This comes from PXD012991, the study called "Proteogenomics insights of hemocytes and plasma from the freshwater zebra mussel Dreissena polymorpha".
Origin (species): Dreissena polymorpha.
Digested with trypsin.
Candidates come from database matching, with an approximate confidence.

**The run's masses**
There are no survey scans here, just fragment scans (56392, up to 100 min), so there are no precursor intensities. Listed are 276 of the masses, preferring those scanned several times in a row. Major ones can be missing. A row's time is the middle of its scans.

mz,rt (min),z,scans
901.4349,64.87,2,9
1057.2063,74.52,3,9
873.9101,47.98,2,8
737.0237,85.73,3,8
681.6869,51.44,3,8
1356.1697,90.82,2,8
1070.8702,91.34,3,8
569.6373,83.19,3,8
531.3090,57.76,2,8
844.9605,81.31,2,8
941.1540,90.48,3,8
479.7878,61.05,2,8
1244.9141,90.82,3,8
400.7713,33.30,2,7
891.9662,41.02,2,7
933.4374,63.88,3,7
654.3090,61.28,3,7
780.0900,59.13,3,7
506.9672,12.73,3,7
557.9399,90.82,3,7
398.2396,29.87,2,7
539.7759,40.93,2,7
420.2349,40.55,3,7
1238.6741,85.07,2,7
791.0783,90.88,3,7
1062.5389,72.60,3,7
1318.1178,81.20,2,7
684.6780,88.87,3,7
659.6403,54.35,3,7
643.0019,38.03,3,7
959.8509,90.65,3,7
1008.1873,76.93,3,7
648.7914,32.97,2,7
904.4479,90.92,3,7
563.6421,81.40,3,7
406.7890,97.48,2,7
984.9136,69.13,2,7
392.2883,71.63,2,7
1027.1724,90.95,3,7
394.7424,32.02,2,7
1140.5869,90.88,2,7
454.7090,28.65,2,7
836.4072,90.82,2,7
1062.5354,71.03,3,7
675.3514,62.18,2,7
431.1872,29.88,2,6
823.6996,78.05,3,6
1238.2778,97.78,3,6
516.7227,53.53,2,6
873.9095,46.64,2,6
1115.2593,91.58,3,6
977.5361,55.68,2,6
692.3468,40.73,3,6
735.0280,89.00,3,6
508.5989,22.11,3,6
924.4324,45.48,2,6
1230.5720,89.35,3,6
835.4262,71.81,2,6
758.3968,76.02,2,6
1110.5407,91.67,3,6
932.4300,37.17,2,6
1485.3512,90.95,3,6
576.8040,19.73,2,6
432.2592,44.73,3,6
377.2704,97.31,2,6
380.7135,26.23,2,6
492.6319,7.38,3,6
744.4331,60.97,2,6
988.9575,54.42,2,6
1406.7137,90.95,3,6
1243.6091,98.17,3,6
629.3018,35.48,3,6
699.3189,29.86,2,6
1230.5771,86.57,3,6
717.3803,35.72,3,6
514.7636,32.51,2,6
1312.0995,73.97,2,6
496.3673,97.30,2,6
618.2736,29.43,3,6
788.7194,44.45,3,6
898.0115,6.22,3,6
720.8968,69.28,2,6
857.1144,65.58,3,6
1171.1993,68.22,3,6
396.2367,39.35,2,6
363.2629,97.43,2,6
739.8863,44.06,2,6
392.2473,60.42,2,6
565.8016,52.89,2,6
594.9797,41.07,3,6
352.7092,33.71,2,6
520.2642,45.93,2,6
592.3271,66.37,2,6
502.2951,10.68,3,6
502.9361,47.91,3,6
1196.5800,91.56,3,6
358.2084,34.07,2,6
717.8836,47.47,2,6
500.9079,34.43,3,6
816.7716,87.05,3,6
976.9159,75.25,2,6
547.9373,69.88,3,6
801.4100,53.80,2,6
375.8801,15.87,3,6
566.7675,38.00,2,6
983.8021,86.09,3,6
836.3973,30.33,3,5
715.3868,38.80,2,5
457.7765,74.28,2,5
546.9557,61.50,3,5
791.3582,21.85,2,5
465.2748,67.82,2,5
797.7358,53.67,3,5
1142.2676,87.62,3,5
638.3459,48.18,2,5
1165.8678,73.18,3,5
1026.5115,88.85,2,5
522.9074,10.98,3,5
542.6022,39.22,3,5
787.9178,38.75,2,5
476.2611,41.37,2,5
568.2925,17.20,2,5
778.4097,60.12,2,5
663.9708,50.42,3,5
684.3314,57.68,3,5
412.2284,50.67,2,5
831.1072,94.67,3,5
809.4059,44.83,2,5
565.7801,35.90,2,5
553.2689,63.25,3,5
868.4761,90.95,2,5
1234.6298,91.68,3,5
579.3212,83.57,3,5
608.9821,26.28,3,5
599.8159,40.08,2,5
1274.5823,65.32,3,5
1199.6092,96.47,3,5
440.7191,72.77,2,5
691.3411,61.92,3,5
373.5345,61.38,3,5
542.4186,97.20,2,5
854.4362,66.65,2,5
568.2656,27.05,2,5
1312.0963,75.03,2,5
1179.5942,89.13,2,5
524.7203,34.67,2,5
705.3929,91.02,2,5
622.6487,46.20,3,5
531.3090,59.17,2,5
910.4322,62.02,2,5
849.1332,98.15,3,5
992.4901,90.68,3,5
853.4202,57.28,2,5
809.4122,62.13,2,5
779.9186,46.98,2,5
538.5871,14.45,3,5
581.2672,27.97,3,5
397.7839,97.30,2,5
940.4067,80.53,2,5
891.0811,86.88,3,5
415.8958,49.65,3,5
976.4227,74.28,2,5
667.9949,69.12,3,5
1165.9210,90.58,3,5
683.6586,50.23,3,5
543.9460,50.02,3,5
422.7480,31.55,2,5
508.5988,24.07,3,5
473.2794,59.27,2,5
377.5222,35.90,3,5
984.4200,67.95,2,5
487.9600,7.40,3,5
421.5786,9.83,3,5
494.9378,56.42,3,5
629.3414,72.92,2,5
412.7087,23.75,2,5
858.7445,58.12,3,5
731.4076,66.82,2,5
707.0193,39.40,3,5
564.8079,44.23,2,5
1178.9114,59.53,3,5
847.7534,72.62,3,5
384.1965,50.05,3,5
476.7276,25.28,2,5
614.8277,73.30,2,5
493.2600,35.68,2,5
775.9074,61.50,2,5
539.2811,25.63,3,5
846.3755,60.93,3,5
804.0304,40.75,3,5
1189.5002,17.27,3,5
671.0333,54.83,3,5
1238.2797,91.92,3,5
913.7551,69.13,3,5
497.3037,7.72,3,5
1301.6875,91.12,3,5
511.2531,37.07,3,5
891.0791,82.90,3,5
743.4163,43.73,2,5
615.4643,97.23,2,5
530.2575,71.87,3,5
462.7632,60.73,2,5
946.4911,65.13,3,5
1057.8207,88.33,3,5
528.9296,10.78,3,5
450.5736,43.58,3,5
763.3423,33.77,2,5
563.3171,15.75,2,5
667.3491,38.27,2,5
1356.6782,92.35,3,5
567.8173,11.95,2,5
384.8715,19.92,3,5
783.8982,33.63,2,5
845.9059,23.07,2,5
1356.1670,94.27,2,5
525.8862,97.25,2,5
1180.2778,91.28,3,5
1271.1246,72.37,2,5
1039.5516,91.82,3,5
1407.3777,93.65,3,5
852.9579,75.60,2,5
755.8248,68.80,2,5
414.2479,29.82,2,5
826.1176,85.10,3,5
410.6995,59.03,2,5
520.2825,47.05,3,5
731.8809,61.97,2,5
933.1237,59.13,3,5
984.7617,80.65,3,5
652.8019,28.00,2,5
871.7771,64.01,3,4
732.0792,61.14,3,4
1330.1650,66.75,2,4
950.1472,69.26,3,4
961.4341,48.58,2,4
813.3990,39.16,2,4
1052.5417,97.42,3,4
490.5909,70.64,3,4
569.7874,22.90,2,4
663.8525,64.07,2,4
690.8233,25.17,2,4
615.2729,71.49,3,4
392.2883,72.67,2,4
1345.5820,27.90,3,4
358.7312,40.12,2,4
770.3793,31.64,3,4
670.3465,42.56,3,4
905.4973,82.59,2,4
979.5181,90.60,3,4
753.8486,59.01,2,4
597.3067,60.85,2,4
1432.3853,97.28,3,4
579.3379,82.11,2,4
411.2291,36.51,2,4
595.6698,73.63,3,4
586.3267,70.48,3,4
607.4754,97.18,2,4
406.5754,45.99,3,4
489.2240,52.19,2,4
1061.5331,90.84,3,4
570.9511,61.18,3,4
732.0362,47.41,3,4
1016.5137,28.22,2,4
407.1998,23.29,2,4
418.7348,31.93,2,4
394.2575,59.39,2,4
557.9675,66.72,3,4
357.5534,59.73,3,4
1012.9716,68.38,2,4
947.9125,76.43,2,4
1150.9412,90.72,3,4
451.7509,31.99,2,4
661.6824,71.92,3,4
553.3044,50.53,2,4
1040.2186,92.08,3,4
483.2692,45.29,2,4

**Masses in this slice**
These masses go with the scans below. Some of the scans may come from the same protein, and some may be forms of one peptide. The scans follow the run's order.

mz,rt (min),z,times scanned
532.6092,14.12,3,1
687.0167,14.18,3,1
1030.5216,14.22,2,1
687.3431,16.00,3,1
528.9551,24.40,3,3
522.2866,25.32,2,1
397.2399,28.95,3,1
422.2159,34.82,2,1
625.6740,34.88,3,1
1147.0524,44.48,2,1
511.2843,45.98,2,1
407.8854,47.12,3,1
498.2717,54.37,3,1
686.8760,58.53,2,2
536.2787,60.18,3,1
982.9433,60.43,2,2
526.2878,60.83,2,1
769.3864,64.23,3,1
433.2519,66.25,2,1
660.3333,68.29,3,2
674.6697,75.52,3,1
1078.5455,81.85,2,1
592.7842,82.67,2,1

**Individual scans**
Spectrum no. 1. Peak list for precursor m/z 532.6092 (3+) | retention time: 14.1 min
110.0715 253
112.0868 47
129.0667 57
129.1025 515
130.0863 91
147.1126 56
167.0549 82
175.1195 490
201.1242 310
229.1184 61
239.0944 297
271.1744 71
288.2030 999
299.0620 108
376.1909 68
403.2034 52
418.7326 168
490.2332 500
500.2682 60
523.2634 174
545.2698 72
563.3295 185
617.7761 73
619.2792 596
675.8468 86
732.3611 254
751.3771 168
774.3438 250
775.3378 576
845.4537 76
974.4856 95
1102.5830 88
What it could be:
- VEQHKEIIESNNR | high
Assigned peaks: y5+ = 619.2792, y4+ = 490.2332, y1+ = 175.1195, a2+ = 201.1242, y6+ = 732.3611, immonium H = 110.0715, int(EQHK) = 523.2634, b6+ = 751.3771, y8+ = 974.4856, y9+ = 1102.5830, y11-NH3++ = 675.8468, y7+ = 845.4537, b6++ = 376.1909, b2+ = 229.1184, y3+ = 403.2034, immonium R-NH3 = 112.0868

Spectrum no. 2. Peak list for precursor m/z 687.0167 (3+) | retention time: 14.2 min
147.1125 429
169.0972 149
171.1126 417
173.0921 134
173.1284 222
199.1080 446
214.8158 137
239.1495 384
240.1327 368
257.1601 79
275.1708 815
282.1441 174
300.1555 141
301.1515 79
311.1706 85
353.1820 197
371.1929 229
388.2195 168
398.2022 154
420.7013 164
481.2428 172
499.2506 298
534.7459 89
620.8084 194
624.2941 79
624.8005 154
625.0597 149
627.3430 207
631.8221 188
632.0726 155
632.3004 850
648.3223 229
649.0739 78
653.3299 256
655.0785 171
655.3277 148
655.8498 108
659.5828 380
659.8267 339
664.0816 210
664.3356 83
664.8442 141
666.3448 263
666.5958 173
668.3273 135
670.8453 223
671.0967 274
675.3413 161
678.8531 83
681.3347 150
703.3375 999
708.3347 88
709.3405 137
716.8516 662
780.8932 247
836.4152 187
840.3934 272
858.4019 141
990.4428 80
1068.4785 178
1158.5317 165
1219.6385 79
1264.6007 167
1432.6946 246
What it could be:
- TPTAQKPAPVNNHAGGAGDGAK | high
Assigned peaks: y9+ = 703.3375, y8+ = 632.3004, y3+ = 275.1708, y16++ = 716.8516, b2+ = 199.1080, y1+ = 147.1125, a2+ = 171.1126, b5+ = 499.2506, y10+ = 840.3934, y21+++ = 653.3299, y17++ = 780.8932, y16+ = 1432.6946, b4+ = 371.1929, b6+ = 627.3430, b4-H2O+ = 353.1820, y18-NH3++ = 836.4152, y12+ = 1068.4785, b3-H2O+ = 282.1441, b5-H2O+ = 481.2428, y14+ = 1264.6007, y10++ = 420.7013, int(PTAQ) = 398.2022, p-NH3+++ = 681.3347, int(PA) = 169.0972, b3+ = 300.1555, y15++ = 668.3273, int(TA) = 173.0921, y12++ = 534.7459, y16-NH3++ = 708.3347, int(PVN) = 311.1706, b13++ = 678.8531, y3-H2O+ = 257.1601, y14-NH3++ = 624.2941, b12+ = 1219.6385, int(TAQ) = 301.1515

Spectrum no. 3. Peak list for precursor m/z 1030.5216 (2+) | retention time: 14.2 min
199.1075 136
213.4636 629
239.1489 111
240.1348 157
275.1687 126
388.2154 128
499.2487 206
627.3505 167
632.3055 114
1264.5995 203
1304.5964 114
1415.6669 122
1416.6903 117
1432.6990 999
What it could be:
- TPTAQKPAPVNNHAGGAGDGAK with an M+1 precursor | fairly high
Assigned peaks: y16+ = 1432.6990, b5+ = 499.2487, y14+ = 1264.5995, b6+ = 627.3505, b2+ = 199.1075, y3+ = 275.1687, y16-NH3+ = 1415.6669, y8+ = 632.3055

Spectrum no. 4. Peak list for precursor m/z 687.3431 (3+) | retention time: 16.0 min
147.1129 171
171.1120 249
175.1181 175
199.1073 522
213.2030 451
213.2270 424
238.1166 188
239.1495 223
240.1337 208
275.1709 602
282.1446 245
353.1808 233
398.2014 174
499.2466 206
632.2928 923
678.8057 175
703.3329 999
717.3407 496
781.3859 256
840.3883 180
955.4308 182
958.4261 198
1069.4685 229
Against scan 2, this peptide measures about 0.98 Da heavier. Shared peaks include scan 2's b2+, b5+, y1+, y3+, y8+, y9+ and y10+. Shifted by that mass, divided by the ion's charge: scan 2's y12+ to 1069.4685, y16++ to 717.3407, y17++ to 781.3859.
What it could be:
- TPTAQKPAPVNN[+0.9840]HAGGAGDGAK | low
- TPTAQKPAPVN[+0.9840]NHAGGAGDGAK | very low
The peaks do not settle the modification site.
Assigned peaks (best match): y9+ = 703.3329, y8+ = 632.2928, y3+ = 275.1709, b2+ = 199.1073, y16++ = 717.3407, y17++ = 781.3859, a2+ = 171.1120, b3-H2O+ = 282.1446, b4-H2O+ = 353.1808, y12+ = 1069.4685, b5+ = 499.2466, y11+ = 955.4308, y10+ = 840.3883, int(PTAQ) = 398.2014, y1+ = 147.1129

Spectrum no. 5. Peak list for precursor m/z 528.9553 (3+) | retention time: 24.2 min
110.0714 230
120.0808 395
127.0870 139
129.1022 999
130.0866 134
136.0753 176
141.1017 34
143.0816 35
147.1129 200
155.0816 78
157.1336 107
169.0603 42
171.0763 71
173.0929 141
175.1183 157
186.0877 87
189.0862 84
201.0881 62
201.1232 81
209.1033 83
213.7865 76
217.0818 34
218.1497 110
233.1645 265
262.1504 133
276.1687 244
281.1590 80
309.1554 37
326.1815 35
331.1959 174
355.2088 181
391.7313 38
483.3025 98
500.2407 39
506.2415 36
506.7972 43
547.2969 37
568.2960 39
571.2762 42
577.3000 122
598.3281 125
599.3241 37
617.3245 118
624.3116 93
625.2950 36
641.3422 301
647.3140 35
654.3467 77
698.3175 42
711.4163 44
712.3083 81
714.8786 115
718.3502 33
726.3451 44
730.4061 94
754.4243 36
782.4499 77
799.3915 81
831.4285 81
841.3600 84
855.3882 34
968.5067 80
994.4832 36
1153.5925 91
What it could be:
- QQNIVKAQGEAQAAK with an M+1 precursor | low
Assigned peaks: y1-H2O+ = 129.1022, y1+ = 147.1129, y1-NH3+ = 130.0866, y6+ = 617.3245, y2+ = 218.1497, y2-NH3+ = 201.1232, b7+ = 782.4499, b6+ = 711.4163, b7++ = 391.7313

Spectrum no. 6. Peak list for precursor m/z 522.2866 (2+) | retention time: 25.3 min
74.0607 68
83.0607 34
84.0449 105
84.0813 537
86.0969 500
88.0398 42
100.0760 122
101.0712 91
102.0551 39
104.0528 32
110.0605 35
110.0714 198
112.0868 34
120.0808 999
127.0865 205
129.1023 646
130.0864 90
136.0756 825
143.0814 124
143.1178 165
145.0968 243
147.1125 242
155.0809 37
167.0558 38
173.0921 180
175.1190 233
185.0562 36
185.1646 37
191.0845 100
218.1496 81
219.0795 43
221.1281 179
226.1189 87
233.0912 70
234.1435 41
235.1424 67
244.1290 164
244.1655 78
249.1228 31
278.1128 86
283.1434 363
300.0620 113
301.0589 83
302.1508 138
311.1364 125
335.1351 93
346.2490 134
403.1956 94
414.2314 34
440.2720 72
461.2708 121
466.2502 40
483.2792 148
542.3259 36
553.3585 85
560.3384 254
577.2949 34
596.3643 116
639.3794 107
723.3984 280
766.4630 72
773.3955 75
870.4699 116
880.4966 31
What it could be:
- ATFYVDKAK with an M+1 precursor | high
Assigned peaks: immonium F = 120.0808, immonium Y = 136.0756, y1-H2O+ = 129.1023, immonium K-NH3 = 84.0813, y6+ = 723.3984, y5+ = 560.3384, a2+ = 145.0968, y1+ = 147.1125, b2+ = 173.0921, b3-H2O+ = 302.1508, y4+ = 461.2708, y7+ = 870.4699, y1-NH3+ = 130.0864, y2+ = 218.1496, immonium T = 74.0607, immonium D = 88.0398, b2-H2O+ = 155.0809, y5-H2O+ = 542.3259, int(VDKA) = 414.2314

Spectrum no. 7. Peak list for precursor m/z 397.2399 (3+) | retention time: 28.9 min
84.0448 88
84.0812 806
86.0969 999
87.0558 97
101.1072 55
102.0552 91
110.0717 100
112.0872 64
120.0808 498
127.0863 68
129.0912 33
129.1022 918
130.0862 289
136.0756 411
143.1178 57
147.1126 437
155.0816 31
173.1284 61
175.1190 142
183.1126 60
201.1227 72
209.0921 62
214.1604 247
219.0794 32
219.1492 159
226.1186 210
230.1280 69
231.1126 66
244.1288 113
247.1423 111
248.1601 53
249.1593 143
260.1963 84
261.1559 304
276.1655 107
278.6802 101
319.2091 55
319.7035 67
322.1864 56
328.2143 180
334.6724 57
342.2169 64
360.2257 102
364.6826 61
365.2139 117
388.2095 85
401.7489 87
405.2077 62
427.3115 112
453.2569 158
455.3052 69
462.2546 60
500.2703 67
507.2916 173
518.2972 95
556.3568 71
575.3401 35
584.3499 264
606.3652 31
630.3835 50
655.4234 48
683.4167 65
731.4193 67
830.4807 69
What it could be:
- RKGLEVFVNK | high
Assigned peaks: immonium L/I = 86.0969, y1-H2O+ = 129.1022, immonium K-NH3 = 84.0812, immonium F = 120.0808, y1+ = 147.1126, y2+ = 261.1559, y1-NH3+ = 130.0862, b5+ = 584.3499, y4+ = 507.2916, b4-H2O++ = 219.1492, y8++ = 453.2569, y2-NH3+ = 244.1288, a4+ = 427.3115, y3+ = 360.2257, immonium N = 87.0558, immonium E = 102.0552, immonium E-H2O = 84.0448, a5+ = 556.3568, b7+ = 830.4807, b4+ = 455.3052, b6+ = 683.4167, b6++ = 342.2169, immonium R-NH3 = 112.0872, immonium K = 101.1072, a6+ = 655.4234, y5+ = 606.3652

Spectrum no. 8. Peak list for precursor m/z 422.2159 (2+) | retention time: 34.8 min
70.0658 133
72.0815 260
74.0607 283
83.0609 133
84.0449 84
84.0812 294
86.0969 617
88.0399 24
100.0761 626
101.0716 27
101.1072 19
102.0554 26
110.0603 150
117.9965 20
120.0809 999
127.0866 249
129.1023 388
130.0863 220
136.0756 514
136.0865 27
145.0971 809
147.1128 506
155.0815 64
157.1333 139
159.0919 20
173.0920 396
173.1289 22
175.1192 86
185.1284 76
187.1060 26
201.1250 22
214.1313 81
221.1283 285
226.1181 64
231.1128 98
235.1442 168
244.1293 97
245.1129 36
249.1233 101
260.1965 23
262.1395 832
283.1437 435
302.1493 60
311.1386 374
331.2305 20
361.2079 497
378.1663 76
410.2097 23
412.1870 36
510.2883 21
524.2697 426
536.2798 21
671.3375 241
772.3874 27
What it could be:
- ATFYVDK | high
Assigned peaks: immonium F = 120.0809, y2+ = 262.1395, a2+ = 145.0971, immonium Y = 136.0756, y1+ = 147.1128, y3+ = 361.2079, int(FY-CO) = 283.1437, y4+ = 524.2697, b2+ = 173.0920, y1-H2O+ = 129.1023, int(FY) = 311.1386, immonium K-NH3 = 84.0812, int(TF-CO) = 221.1283, immonium T = 74.0607, immonium V = 72.0815, y5+ = 671.3375, y1-NH3+ = 130.0863, int(TF) = 249.1233, int(TF-H2O) = 231.1128, y2-H2O+ = 244.1293, int(YVD) = 378.1663, b2-H2O+ = 155.0815, b3-H2O+ = 302.1493, int(TFY) = 412.1870, y2-NH3+ = 245.1129, y6+ = 772.3874, immonium D = 88.0399, int(FYV) = 410.2097, immonium K = 101.1072

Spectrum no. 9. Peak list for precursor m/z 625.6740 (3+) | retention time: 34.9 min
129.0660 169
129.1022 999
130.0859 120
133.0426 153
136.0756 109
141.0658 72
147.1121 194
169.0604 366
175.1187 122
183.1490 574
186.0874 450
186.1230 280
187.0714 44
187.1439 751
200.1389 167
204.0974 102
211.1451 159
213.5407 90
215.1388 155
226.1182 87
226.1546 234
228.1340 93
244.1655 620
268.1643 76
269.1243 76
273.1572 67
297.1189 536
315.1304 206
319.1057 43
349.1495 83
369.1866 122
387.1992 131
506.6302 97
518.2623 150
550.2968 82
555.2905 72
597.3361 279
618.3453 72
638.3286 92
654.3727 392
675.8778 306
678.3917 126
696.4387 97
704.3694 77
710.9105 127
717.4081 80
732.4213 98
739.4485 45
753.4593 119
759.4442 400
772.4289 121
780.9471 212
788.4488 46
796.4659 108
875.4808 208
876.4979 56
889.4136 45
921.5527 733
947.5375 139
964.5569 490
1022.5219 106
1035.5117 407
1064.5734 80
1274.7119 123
What it could be:
- EGQPLGGSGK[+43.0058]PAGPGGLKPK | very low
- EGQPLGGSGKPAGPGGLK[+43.0058]PK | very low
The peaks do not settle the modification site.
Assigned peaks (best match): y1-H2O+ = 129.1022, y10+ = 921.5527, y2+ = 244.1655, b3-H2O+ = 297.1189, b2-H2O+ = 169.0604, y15++ = 675.8778, y2-H2O+ = 226.1546, y17++ = 780.9471, b3+ = 315.1304, y1+ = 147.1121, y17-NH3++ = 772.4289, y1-NH3+ = 130.0859, y8+ = 753.4593, y16++ = 732.4213, y7+ = 696.4387, int(LGG) = 228.1340, int(PAG) = 226.1182, int(PLG) = 268.1643, int(GPGG) = 269.1243, b2+ = 187.0714

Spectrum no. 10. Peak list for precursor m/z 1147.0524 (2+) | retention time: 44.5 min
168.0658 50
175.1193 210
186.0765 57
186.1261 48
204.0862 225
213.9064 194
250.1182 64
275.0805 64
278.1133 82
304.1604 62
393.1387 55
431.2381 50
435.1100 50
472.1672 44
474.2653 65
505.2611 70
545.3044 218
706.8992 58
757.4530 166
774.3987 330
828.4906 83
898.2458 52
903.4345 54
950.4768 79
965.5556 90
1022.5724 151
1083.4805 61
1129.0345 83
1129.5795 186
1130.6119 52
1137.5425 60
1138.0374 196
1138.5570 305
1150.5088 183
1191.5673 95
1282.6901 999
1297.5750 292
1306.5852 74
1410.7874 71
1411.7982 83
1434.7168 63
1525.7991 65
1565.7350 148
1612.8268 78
What it could be:
- NYDEGTSDKPYGHALVAGIER with an M+1 precursor | high
Assigned peaks: y12+ = 1282.6901, y5+ = 545.3044, y1+ = 175.1193, p-NH3++ = 1138.0374, y7+ = 757.4530, y10+ = 1022.5724, y9+ = 965.5556, y13+ isotope = 1411.7982, y8+ = 828.4906, b2+ = 278.1133, y18++ = 950.4768, y15+ = 1612.8268, y13+ = 1410.7874, y4+ = 474.2653, y14+ = 1525.7991, a2+ = 250.1182, y2+ = 304.1604, p-H2O++ = 1137.5425, b3+ = 393.1387

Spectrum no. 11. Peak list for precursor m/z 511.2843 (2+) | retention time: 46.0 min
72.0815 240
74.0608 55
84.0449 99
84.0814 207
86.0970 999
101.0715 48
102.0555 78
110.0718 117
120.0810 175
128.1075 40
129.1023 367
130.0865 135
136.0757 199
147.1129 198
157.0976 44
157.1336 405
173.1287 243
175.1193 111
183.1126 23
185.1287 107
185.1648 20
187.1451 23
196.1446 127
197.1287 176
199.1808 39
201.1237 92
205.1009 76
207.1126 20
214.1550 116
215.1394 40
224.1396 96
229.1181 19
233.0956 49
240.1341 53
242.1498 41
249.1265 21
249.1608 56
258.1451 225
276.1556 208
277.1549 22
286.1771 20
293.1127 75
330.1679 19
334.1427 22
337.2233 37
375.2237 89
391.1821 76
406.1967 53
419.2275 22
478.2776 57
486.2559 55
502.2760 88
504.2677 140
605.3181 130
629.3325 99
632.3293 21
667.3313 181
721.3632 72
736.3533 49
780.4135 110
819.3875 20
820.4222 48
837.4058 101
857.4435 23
What it could be:
- QLLYEVEK | high
Assigned peaks: immonium L/I = 86.0970, y1-H2O+ = 129.1023, immonium V = 72.0815, y2-H2O+ = 258.1451, y2+ = 276.1556, immonium K-NH3 = 84.0814, immonium Y = 136.0757, y1+ = 147.1129, y5+ = 667.3313, y4+ = 504.2677, y1-NH3+ = 130.0865, a2+ = 214.1550, y6+ = 780.4135, immonium E-H2O = 84.0449, b5-H2O+ = 629.3325, b2-H2O+ = 224.1396, int(EV-CO) = 201.1237, y3+ = 375.2237, p-H2O++ = 502.2760, immonium E = 102.0555, int(YE) = 293.1127, int(LY-CO) = 249.1608, y4-H2O+ = 486.2559, int(LYE) = 406.1967, a1+ = 101.0715, b2+ = 242.1498, b3-H2O+ = 337.2233, b7-H2O+ = 857.4435, int(LY) = 277.1549, int(EV) = 229.1181
Likely interfering peptide: ALTMTLDEK (2+), giving b2+ = 185.1287, b3+ = 286.1771, y3+ = 391.1821, y5+ = 605.3181, y6+ = 736.3533, y7+ = 837.4058

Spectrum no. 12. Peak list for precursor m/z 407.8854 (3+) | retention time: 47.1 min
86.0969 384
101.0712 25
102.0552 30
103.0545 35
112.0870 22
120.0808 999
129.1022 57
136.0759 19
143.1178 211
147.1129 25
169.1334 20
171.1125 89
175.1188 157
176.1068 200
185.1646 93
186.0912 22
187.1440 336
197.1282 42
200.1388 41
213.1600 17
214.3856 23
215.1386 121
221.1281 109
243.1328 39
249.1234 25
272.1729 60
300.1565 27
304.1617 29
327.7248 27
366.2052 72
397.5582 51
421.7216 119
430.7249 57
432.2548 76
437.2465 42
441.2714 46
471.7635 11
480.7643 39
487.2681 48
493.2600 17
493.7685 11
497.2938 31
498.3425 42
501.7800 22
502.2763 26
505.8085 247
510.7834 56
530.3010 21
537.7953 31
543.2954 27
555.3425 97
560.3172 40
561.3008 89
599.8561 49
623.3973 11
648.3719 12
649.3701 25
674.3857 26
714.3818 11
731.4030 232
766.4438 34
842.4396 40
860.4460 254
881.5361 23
What it could be:
- FTIEGLEKER | fairly high
Assigned peaks: immonium F = 120.0808, immonium L/I = 86.0969, int(TI-CO) = 187.1440, y7+ = 860.4460, y6+ = 731.4030, int(GL-CO) = 143.1178, y1+ = 175.1188, int(TI) = 215.1386, y7-H2O++ = 421.7216, a2+ = 221.1281, y4+ = 561.3008, int(GL) = 171.1125, y3+ = 432.2548, y6++ = 366.2052, y7++ = 430.7249, y8++ = 487.2681, int(TI-H2O) = 197.1282, y7-H2O+ = 842.4396, int(IE) = 243.1328, y9++ = 537.7953, immonium E = 102.0552, y2+ = 304.1617, int(IEG) = 300.1565, y5+ = 674.3857, b2+ = 249.1234, immonium R-NH3 = 112.0870, y6-NH3+ = 714.3818

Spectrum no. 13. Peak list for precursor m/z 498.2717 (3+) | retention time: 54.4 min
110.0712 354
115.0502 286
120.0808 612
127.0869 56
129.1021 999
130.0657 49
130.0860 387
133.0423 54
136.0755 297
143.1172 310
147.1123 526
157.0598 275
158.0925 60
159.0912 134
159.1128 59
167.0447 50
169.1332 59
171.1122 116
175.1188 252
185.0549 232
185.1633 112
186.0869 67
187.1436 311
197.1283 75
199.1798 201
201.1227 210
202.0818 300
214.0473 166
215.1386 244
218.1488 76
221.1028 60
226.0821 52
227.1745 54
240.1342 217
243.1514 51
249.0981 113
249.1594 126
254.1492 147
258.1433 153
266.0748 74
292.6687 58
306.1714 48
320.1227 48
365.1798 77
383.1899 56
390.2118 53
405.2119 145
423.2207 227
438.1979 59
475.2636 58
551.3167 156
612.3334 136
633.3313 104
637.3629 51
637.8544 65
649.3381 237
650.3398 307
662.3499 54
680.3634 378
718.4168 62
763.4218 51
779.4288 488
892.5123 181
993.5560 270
What it could be:
- SNQGLTLVEKFEK | high
Assigned peaks: y1-H2O+ = 129.1021, immonium F = 120.0808, y1+ = 147.1123, y6+ = 779.4288, y1-NH3+ = 130.0860, y5+ = 680.3634, b2+ = 202.0818, y8+ = 993.5560, b2-NH3+ = 185.0549, y3+ = 423.2207, y7+ = 892.5123, y4+ = 551.3167, y2-H2O+ = 258.1433, y3-H2O+ = 405.2119, y11-NH3++ = 637.8544, y5-H2O+ = 662.3499, y6++ = 390.2118, y11-H2O++ = 637.3629, y2-NH3++ = 130.0657

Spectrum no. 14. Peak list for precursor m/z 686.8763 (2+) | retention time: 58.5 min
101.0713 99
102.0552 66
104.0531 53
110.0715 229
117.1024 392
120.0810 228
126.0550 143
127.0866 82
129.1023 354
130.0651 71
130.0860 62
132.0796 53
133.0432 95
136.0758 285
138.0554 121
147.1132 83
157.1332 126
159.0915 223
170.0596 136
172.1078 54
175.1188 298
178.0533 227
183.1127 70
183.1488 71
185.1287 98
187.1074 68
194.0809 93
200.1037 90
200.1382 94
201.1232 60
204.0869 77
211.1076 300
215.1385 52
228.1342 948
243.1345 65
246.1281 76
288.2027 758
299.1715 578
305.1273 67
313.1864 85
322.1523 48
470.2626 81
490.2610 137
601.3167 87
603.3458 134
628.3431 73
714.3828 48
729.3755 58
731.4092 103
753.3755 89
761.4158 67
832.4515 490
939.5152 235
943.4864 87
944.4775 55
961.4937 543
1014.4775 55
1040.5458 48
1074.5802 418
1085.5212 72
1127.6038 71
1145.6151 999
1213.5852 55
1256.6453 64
What it could be:
- VQALETQLSDLR | high
Assigned peaks: y10+ = 1145.6151, b2+ = 228.1342, y2+ = 288.2027, b3+ = 299.1715, y8+ = 961.4937, y7+ = 832.4515, y9+ = 1074.5802, b2-NH3+ = 211.1076, y1+ = 175.1188, y4+ = 490.2610, y5+ = 603.3458, int(AL-CO) = 157.1332, y6+ = 731.4092, immonium Q = 101.0713, int(AL) = 185.1287, a2+ = 200.1382, int(QA) = 200.1037, b7-NH3+ = 753.3755, y8-H2O+ = 943.4864, int(QAL) = 313.1864, y10-H2O+ = 1127.6038, int(LS-H2O) = 183.1127, immonium E = 102.0552, int(LE) = 243.1345, y11-NH3+ = 1256.6453, int(LS) = 201.1232, int(QA-CO) = 172.1078, int(LE-CO) = 215.1385, y6-NH3+ = 714.3828

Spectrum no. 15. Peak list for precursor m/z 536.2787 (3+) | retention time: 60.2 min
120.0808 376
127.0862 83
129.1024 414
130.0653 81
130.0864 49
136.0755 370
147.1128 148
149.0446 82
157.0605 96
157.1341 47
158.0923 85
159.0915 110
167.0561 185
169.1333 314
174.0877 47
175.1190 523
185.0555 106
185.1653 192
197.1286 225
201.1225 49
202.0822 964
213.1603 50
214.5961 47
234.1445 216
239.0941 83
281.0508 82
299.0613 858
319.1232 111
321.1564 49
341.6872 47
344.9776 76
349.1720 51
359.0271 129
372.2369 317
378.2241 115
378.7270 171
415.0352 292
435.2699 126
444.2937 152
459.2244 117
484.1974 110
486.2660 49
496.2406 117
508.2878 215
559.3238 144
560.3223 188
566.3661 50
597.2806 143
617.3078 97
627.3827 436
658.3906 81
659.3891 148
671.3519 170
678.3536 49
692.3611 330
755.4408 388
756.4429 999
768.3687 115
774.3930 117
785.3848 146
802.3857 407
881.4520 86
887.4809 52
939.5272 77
What it could be:
- SREIMQGIPVFDSK | high
Assigned peaks: y1-H2O+ = 129.1024, b7+ = 802.3857, immonium F = 120.0808, y6+ = 692.3611, y2+ = 234.1445, y1+ = 147.1128, y4+ = 496.2406, a7+ = 774.3930, b5+ = 617.3078, y3+ = 349.1720, y1-NH3+ = 130.0864, b4+ = 486.2660

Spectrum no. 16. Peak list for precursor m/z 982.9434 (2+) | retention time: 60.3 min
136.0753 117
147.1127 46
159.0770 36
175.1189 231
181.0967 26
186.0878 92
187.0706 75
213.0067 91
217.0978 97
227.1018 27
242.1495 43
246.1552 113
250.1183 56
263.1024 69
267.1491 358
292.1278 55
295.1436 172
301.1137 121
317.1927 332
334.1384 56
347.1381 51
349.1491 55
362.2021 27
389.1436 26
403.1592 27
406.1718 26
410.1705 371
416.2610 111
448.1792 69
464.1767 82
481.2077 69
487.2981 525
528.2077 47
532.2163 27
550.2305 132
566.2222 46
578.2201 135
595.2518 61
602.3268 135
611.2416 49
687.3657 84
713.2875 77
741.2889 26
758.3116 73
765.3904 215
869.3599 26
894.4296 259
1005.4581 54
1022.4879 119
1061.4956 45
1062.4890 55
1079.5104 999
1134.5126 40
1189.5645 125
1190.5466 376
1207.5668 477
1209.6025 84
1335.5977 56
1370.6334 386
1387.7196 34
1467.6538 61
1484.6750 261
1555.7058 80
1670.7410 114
What it could be:
- FFDANYQGQEYDAVAAR | high
Assigned peaks: y10+ = 1079.5104, y5+ = 487.2981, y11+ = 1207.5668, y12+ = 1370.6334, y11-NH3+ = 1190.5466, b3+ = 410.1705, a2+ = 267.1491, y3+ = 317.1927, y13+ = 1484.6750, y8+ = 894.4296, y1+ = 175.1189, y7+ = 765.3904, b2+ = 295.1436, b5-NH3+ = 578.2201, y6+ = 602.3268, y11-H2O+ = 1189.5645, int(DAN) = 301.1137, y9+ = 1022.4879, immonium Y = 136.0753, y15+ = 1670.7410, y2+ = 246.1552, y4+ = 416.2610, int(AN) = 186.0878, int(DANY) = 464.1767, y14+ = 1555.7058, int(DA) = 187.0706, b6+ = 758.3116, int(FD) = 263.1024, int(FDAN) = 448.1792, b4+ = 481.2077, y13-NH3+ = 1467.6538, b5+ = 595.2518, int(FDA) = 334.1384, y10-NH3+ = 1062.4890, int(YQ) = 292.1278, int(ANY) = 349.1491, y9-NH3+ = 1005.4581, y10-H2O+ = 1061.4956, int(AVA) = 242.1495, int(DA-CO) = 159.0770, b6-NH3+ = 741.2889, int(NYQ) = 406.1718

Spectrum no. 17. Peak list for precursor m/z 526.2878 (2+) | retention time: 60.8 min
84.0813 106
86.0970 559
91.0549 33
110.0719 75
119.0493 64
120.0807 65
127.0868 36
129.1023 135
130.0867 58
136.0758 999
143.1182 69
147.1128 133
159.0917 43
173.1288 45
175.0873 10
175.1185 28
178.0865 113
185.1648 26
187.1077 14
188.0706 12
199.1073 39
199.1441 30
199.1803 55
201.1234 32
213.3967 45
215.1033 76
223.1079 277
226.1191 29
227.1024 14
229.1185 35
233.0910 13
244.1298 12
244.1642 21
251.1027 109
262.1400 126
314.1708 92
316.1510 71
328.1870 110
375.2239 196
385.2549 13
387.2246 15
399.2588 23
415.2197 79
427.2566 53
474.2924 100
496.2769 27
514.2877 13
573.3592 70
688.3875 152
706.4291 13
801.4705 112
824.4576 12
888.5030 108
What it could be:
- YSIDVVLDK | high
Assigned peaks: immonium Y = 136.0758, immonium L/I = 86.0970, a2+ = 223.1079, y3+ = 375.2239, y6+ = 688.3875, y1-H2O+ = 129.1023, y1+ = 147.1128, y2+ = 262.1400, y7+ = 801.4705, int(IDV) = 328.1870, b2+ = 251.1027, y8+ = 888.5030, immonium K-NH3 = 84.0813, y4+ = 474.2924, int(DVV) = 314.1708, int(SIDV) = 415.2197, int(DV) = 215.1033, int(SID) = 316.1510, y5+ = 573.3592, y1-NH3+ = 130.0867, int(IDVV) = 427.2566, int(SI-CO) = 173.1288, int(ID) = 229.1185, int(SI) = 201.1234, int(VV) = 199.1441, int(DV-CO) = 187.1077, b2-H2O+ = 233.0910, y2-H2O+ = 244.1298

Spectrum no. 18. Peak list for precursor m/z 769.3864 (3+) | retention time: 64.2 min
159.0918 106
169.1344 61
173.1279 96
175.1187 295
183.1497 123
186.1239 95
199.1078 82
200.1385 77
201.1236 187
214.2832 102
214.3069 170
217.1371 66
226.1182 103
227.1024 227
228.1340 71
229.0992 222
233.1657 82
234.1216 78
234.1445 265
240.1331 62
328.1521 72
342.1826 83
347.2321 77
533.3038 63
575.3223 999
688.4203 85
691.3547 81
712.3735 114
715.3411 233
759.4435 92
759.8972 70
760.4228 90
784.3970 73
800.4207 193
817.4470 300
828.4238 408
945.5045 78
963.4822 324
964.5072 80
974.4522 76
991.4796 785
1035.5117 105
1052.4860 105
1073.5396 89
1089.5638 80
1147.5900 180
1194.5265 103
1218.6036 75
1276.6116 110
What it could be:
- LDNRDTIYPETNDAIPMISK | fairly high
Assigned peaks: y5+ = 575.3223, b8+ = 991.4796, b7+ = 828.4238, y2+ = 234.1445, b6+ = 715.3411, int(PE) = 227.1024, int(PM) = 229.0992, a7+ = 800.4207, a2+ = 201.1236, y7+ = 759.4435, int(IPM) = 342.1826, int(PE-CO) = 199.1078, y10+ = 1089.5638, y3+ = 347.2321, b8-NH3+ = 974.4522, y11+ = 1218.6036, int(PET) = 328.1521

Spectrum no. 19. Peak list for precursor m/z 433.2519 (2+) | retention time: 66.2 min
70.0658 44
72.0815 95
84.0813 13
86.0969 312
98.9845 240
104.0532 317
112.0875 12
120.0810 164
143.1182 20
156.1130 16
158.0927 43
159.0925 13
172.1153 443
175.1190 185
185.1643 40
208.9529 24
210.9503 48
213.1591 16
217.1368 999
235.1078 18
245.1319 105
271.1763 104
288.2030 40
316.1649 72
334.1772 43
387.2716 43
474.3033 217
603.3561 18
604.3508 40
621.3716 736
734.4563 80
What it could be:
- MLFTVVR | medium
Assigned peaks: a2+ = 217.1368, y5+ = 621.3716, immonium M = 104.0532, immonium L/I = 86.0969, y4+ = 474.3033, y1+ = 175.1190, immonium F = 120.0810, b2+ = 245.1319, immonium V = 72.0815, y6+ = 734.4563, y1-NH3+ = 158.0927, y5-NH3+ = 604.3508, y5-H2O+ = 603.3561, immonium R-NH3 = 112.0875

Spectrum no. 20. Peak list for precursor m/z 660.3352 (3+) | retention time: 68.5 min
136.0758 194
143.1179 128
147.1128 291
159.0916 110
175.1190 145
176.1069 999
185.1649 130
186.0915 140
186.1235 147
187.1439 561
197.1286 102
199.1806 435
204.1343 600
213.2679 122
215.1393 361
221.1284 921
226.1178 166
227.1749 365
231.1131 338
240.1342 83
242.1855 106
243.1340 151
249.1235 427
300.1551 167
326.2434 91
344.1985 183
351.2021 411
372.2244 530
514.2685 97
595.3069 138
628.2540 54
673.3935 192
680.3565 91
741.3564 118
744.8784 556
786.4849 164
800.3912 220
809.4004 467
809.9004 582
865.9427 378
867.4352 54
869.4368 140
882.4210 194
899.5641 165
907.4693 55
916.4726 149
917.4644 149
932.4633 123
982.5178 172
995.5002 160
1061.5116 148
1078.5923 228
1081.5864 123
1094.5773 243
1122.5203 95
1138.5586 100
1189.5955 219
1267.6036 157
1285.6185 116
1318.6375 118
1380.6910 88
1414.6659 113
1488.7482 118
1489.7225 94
Relative to scan 12, the neutral mass is about 757.35 Da heavier. Shared peaks include scan 12's b2+. Moved by the same mass, divided by the ion's charge: scan 12's y1+ to 932.4633 (y7+ here), y2+ to 1061.5116 (y8+ here), y3+ to 1189.5955 (y9+ here), y6+ to 1488.7482 (y12+ here), y6++ to 744.8784 (y12++ here).
What it could be:
- FTIEGLEKERDFYFGK | high
Assigned peaks: y3++ = 176.1069, a2+ = 221.1284, y2+ = 204.1343, y13++ isotope = 809.9004, int(TI-CO) = 187.1439, y12++ = 744.8784, y13++ = 809.4004, b2+ = 249.1235, y3+ = 351.2021, y14++ = 865.9427, int(TI) = 215.1393, b2-H2O+ = 231.1131, y1+ = 147.1128, y13-H2O++ = 800.3912, y9+ = 1189.5955, immonium Y = 136.0758, b3-H2O+ = 344.1985, int(IEG) = 300.1551, int(IE) = 243.1340, y15++ = 916.4726, y8+ = 1061.5116, y2-H2O+ = 186.1235, y9++ = 595.3069, y7+ = 932.4633, y12+ = 1488.7482, int(TI-H2O) = 197.1286, y4+ = 514.2685, y15-H2O++ = 907.4693

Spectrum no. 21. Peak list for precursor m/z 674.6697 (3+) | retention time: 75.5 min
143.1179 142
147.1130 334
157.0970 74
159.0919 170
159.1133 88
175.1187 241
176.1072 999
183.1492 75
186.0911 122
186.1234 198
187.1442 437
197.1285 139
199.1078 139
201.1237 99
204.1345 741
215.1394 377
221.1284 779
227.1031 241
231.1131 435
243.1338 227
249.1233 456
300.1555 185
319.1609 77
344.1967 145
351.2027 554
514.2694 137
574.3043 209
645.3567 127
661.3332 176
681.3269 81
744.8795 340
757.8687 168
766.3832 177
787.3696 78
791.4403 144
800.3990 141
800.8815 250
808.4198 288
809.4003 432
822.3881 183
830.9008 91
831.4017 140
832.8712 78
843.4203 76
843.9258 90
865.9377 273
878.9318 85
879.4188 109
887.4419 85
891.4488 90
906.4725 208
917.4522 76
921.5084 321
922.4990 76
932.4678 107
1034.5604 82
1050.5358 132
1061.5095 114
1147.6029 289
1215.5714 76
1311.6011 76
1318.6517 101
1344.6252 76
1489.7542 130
Relative to scan 20, the neutral mass is about 43.00 Da heavier. Recurring here: scan 20's b2+, y1+, y2+, y3+, y3++, y4+, y7+ and y8+. Moved by the same mass, divided by the ion's charge: scan 20's y12++ to 766.3832, y13++ to 830.9008, y14++ to 887.4419.
What it could be:
- FTIEGLEK[+43.0058]ERDFYFGK | fairly high
Assigned peaks: y3++ = 176.1072, a2+ = 221.1284, y2+ = 204.1345, y3+ = 351.2027, b2+ = 249.1233, int(TI-CO) = 187.1442, b2-H2O+ = 231.1131, int(TI) = 215.1394, y1+ = 147.1130, int(IE) = 243.1338, y2-H2O+ = 186.1234, int(IEG) = 300.1555, y13-NH3++ = 822.3881, y12++ = 766.3832, y5+ = 661.3332, y12-NH3++ = 757.8687, b3-H2O+ = 344.1967, y13++ isotope = 831.4017, int(TI-H2O) = 197.1285, y4+ = 514.2694, y8+ = 1061.5095, y7+ = 932.4678, y13++ = 830.9008, y14-NH3++ = 878.9318, y14++ = 887.4419, b11++ = 681.3269, y9-NH3+ = 1215.5714, b11-NH3+ = 1344.6252

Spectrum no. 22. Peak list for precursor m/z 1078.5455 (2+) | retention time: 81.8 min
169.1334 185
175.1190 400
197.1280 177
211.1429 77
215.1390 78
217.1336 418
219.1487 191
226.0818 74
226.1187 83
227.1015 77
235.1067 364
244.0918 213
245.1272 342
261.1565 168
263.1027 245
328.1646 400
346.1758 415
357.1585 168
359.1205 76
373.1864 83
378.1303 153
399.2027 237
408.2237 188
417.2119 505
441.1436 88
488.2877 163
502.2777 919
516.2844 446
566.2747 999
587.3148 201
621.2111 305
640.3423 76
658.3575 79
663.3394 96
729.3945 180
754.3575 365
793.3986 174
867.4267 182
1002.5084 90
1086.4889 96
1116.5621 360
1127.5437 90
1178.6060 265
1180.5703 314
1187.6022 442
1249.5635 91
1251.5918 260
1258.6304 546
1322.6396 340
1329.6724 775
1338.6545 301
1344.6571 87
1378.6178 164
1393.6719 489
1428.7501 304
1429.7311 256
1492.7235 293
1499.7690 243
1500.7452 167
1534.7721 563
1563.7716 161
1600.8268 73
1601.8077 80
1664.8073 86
What it could be:
- FVPFTAVAAANC[+57.0215]INIPFM[+15.9949]R with an M+1 precursor | high
Assigned peaks: y4+ = 566.2747, y4-CH4SO+ = 502.2777, y12-CH4SO+ = 1329.6724, y11-CH4SO+ = 1258.6304, int(PFTA) = 417.2119, y12+ = 1393.6719, y10-CH4SO+ = 1187.6022, int(PFT) = 346.1758, int(PFT-H2O) = 328.1646, y1+ = 175.1190, y9-CH4SO+ = 1116.5621, y11+ = 1322.6396, y9+ = 1180.5703, y13+ = 1492.7235, y10+ = 1251.5918, y14-CH4SO+ = 1499.7690, int(PFTAVA) = 587.3148, a2+ = 219.1487, y6+ = 793.3986, y14+ = 1563.7716, b6+ = 663.3394, b13-H2O+ = 1344.6571, y15+ = 1664.8073, y15-CH4SO+ = 1600.8268

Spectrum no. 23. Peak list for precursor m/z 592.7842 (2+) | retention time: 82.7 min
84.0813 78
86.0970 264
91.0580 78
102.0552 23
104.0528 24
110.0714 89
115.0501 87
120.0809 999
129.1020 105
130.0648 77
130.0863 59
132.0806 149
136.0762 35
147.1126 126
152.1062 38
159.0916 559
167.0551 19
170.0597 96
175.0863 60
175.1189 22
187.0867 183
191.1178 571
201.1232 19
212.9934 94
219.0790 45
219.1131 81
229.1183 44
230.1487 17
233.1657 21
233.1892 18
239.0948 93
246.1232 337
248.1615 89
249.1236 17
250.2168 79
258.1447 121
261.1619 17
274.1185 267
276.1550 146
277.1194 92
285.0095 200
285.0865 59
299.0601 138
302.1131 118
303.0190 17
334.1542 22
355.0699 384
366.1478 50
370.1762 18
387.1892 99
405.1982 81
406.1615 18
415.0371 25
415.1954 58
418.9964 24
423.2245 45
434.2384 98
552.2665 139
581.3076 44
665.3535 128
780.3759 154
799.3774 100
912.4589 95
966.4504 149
What it could be:
- AFWDLFEEK | high
Assigned peaks: immonium F = 120.0809, a2+ = 191.1178, immonium W = 159.0916, int(WD-CO) = 274.1185, immonium L/I = 86.0970, b6+ = 780.3759, y7+ = 966.4504, y2+ = 276.1550, y4+ = 552.2665, y5+ = 665.3535, y1+ = 147.1126, y2-H2O+ = 258.1447, int(WD) = 302.1131, y1-H2O+ = 129.1020, b3-H2O+ = 387.1892, int(FE) = 277.1194, b2+ = 219.1131, b3+ = 405.1982, immonium K-NH3 = 84.0813, y1-NH3+ = 130.0863, int(WDL) = 415.1954, int(DL) = 229.1183, immonium E = 102.0552, int(FW) = 334.1542, int(LF-CO) = 233.1657, int(DL-CO) = 201.1232, int(FEE) = 406.1615, int(LF) = 261.1619, int(FE-CO) = 249.1236

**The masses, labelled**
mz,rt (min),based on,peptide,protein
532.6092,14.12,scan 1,VEQHKEIIESNNR,SMC hinge domain-containing protein (A0A9D4F629)
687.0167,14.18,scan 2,TPTAQKPAPVNNHAGGAGDGAK,Microtubule-associated protein RP/EB family member 1 (A0A9D4J7I1)
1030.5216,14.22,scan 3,TPTAQKPAPVNNHAGGAGDGAK with an M+1 precursor,Microtubule-associated protein RP/EB family member 1 (A0A9D4J7I1)
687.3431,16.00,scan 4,TPTAQKPAPVNN[+0.9840]HAGGAGDGAK (site uncertain),Microtubule-associated protein RP/EB family member 1 (A0A9D4J7I1)
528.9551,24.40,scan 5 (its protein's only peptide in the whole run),QQNIVKAQGEAQAAK with an M+1 precursor (uncertain),"Prohibitin (A0A9D4H2W6), if the peptide is right (rests on one peptide)"
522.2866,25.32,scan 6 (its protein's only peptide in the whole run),ATFYVDKAK with an M+1 precursor,Prohibitin (A0A9D4H2W6) (rests on one peptide)
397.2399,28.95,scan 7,RKGLEVFVNK,Sorting nexin-3 (A0A9D4D1Z1)
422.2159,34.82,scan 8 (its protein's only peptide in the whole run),ATFYVDK,Prohibitin (A0A9D4H2W6) (rests on one peptide)
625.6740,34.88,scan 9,EGQPLGGSGK[+43.0058]PAGPGGLKPK (only a guess),"Microtubule-associated protein RP/EB family member 1 (A0A9D4J7I1), if the peptide is right"
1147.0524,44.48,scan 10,NYDEGTSDKPYGHALVAGIER with an M+1 precursor,60S ribosomal protein L27 (A0A9D4CDY1)
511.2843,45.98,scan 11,QLLYEVEK,Src kinase-associated phosphoprotein 2 (A0A9D3Y668)
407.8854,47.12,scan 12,FTIEGLEKER,Microtubule-associated protein RP/EB family member 1 (A0A9D4J7I1)
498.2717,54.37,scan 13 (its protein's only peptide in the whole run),SNQGLTLVEKFEK,Uncharacterized protein (A0A9D4FBV3) (rests on one peptide)
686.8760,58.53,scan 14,VQALETQLSDLR,Microtubule-associated protein RP/EB family member 1 (A0A9D4J7I1)
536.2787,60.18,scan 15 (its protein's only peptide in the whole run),SREIMQGIPVFDSK,Sideroflexin-1 (A0A9D4IVP2) (rests on one peptide)
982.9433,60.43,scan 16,FFDANYQGQEYDAVAAR,Microtubule-associated protein RP/EB family member 1 (A0A9D4J7I1)
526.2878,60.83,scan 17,YSIDVVLDK,60S ribosomal protein L27 (A0A9D4CDY1)
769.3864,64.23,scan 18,LDNRDTIYPETNDAIPMISK,SMC hinge domain-containing protein (A0A9D4F629)
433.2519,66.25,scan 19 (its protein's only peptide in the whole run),MLFTVVR (uncertain),"Uncharacterized protein (A0A9D4S133), if the peptide is right (rests on one peptide)"
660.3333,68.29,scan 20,FTIEGLEKERDFYFGK,Microtubule-associated protein RP/EB family member 1 (A0A9D4J7I1)
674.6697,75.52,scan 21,FTIEGLEK[+43.0058]ERDFYFGK,Microtubule-associated protein RP/EB family member 1 (A0A9D4J7I1)
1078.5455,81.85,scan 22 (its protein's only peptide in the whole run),FVPFTAVAAANC[+57.0215]INIPFM[+15.9949]R with an M+1 precursor,Sideroflexin-1 (A0A9D4IVP2) (rests on one peptide)
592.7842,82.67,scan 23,AFWDLFEEK,T-complex protein 11-like protein 1 (A0A9D4QLZ1)

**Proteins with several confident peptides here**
- Scans 1 and 18: 2 peptides of SMC hinge domain-containing protein (DPMN_168913, A0A9D4F629). These scans cover residues 262-274 and 406-425 of its 947 residues.
- Scans 2, 3, 4, 12, 14, 16, 20 and 21: 5 peptides of Microtubule-associated protein RP/EB family member 1 (DPMN_155014, A0A9D4J7I1). These scans cover residues 114-130 and 187-236 of its 282 residues. Scan 9 may belong here too.
- Scans 6 and 8: 2 peptides of Prohibitin (DPMN_130406, A0A9D4H2W6). These scans cover residues 20-28 of its 67 residues. Scan 5 may belong here too.
- Scans 10 and 17: 2 peptides of 60S ribosomal protein L27 (DPMN_064641, A0A9D4CDY1). These scans cover residues 28-48 and 85-93 of its 136 residues.
- Scans 15 and 22: 2 peptides of Sideroflexin-1 (DPMN_168174, A0A9D4IVP2). These scans cover residues 8-40 of its 151 residues.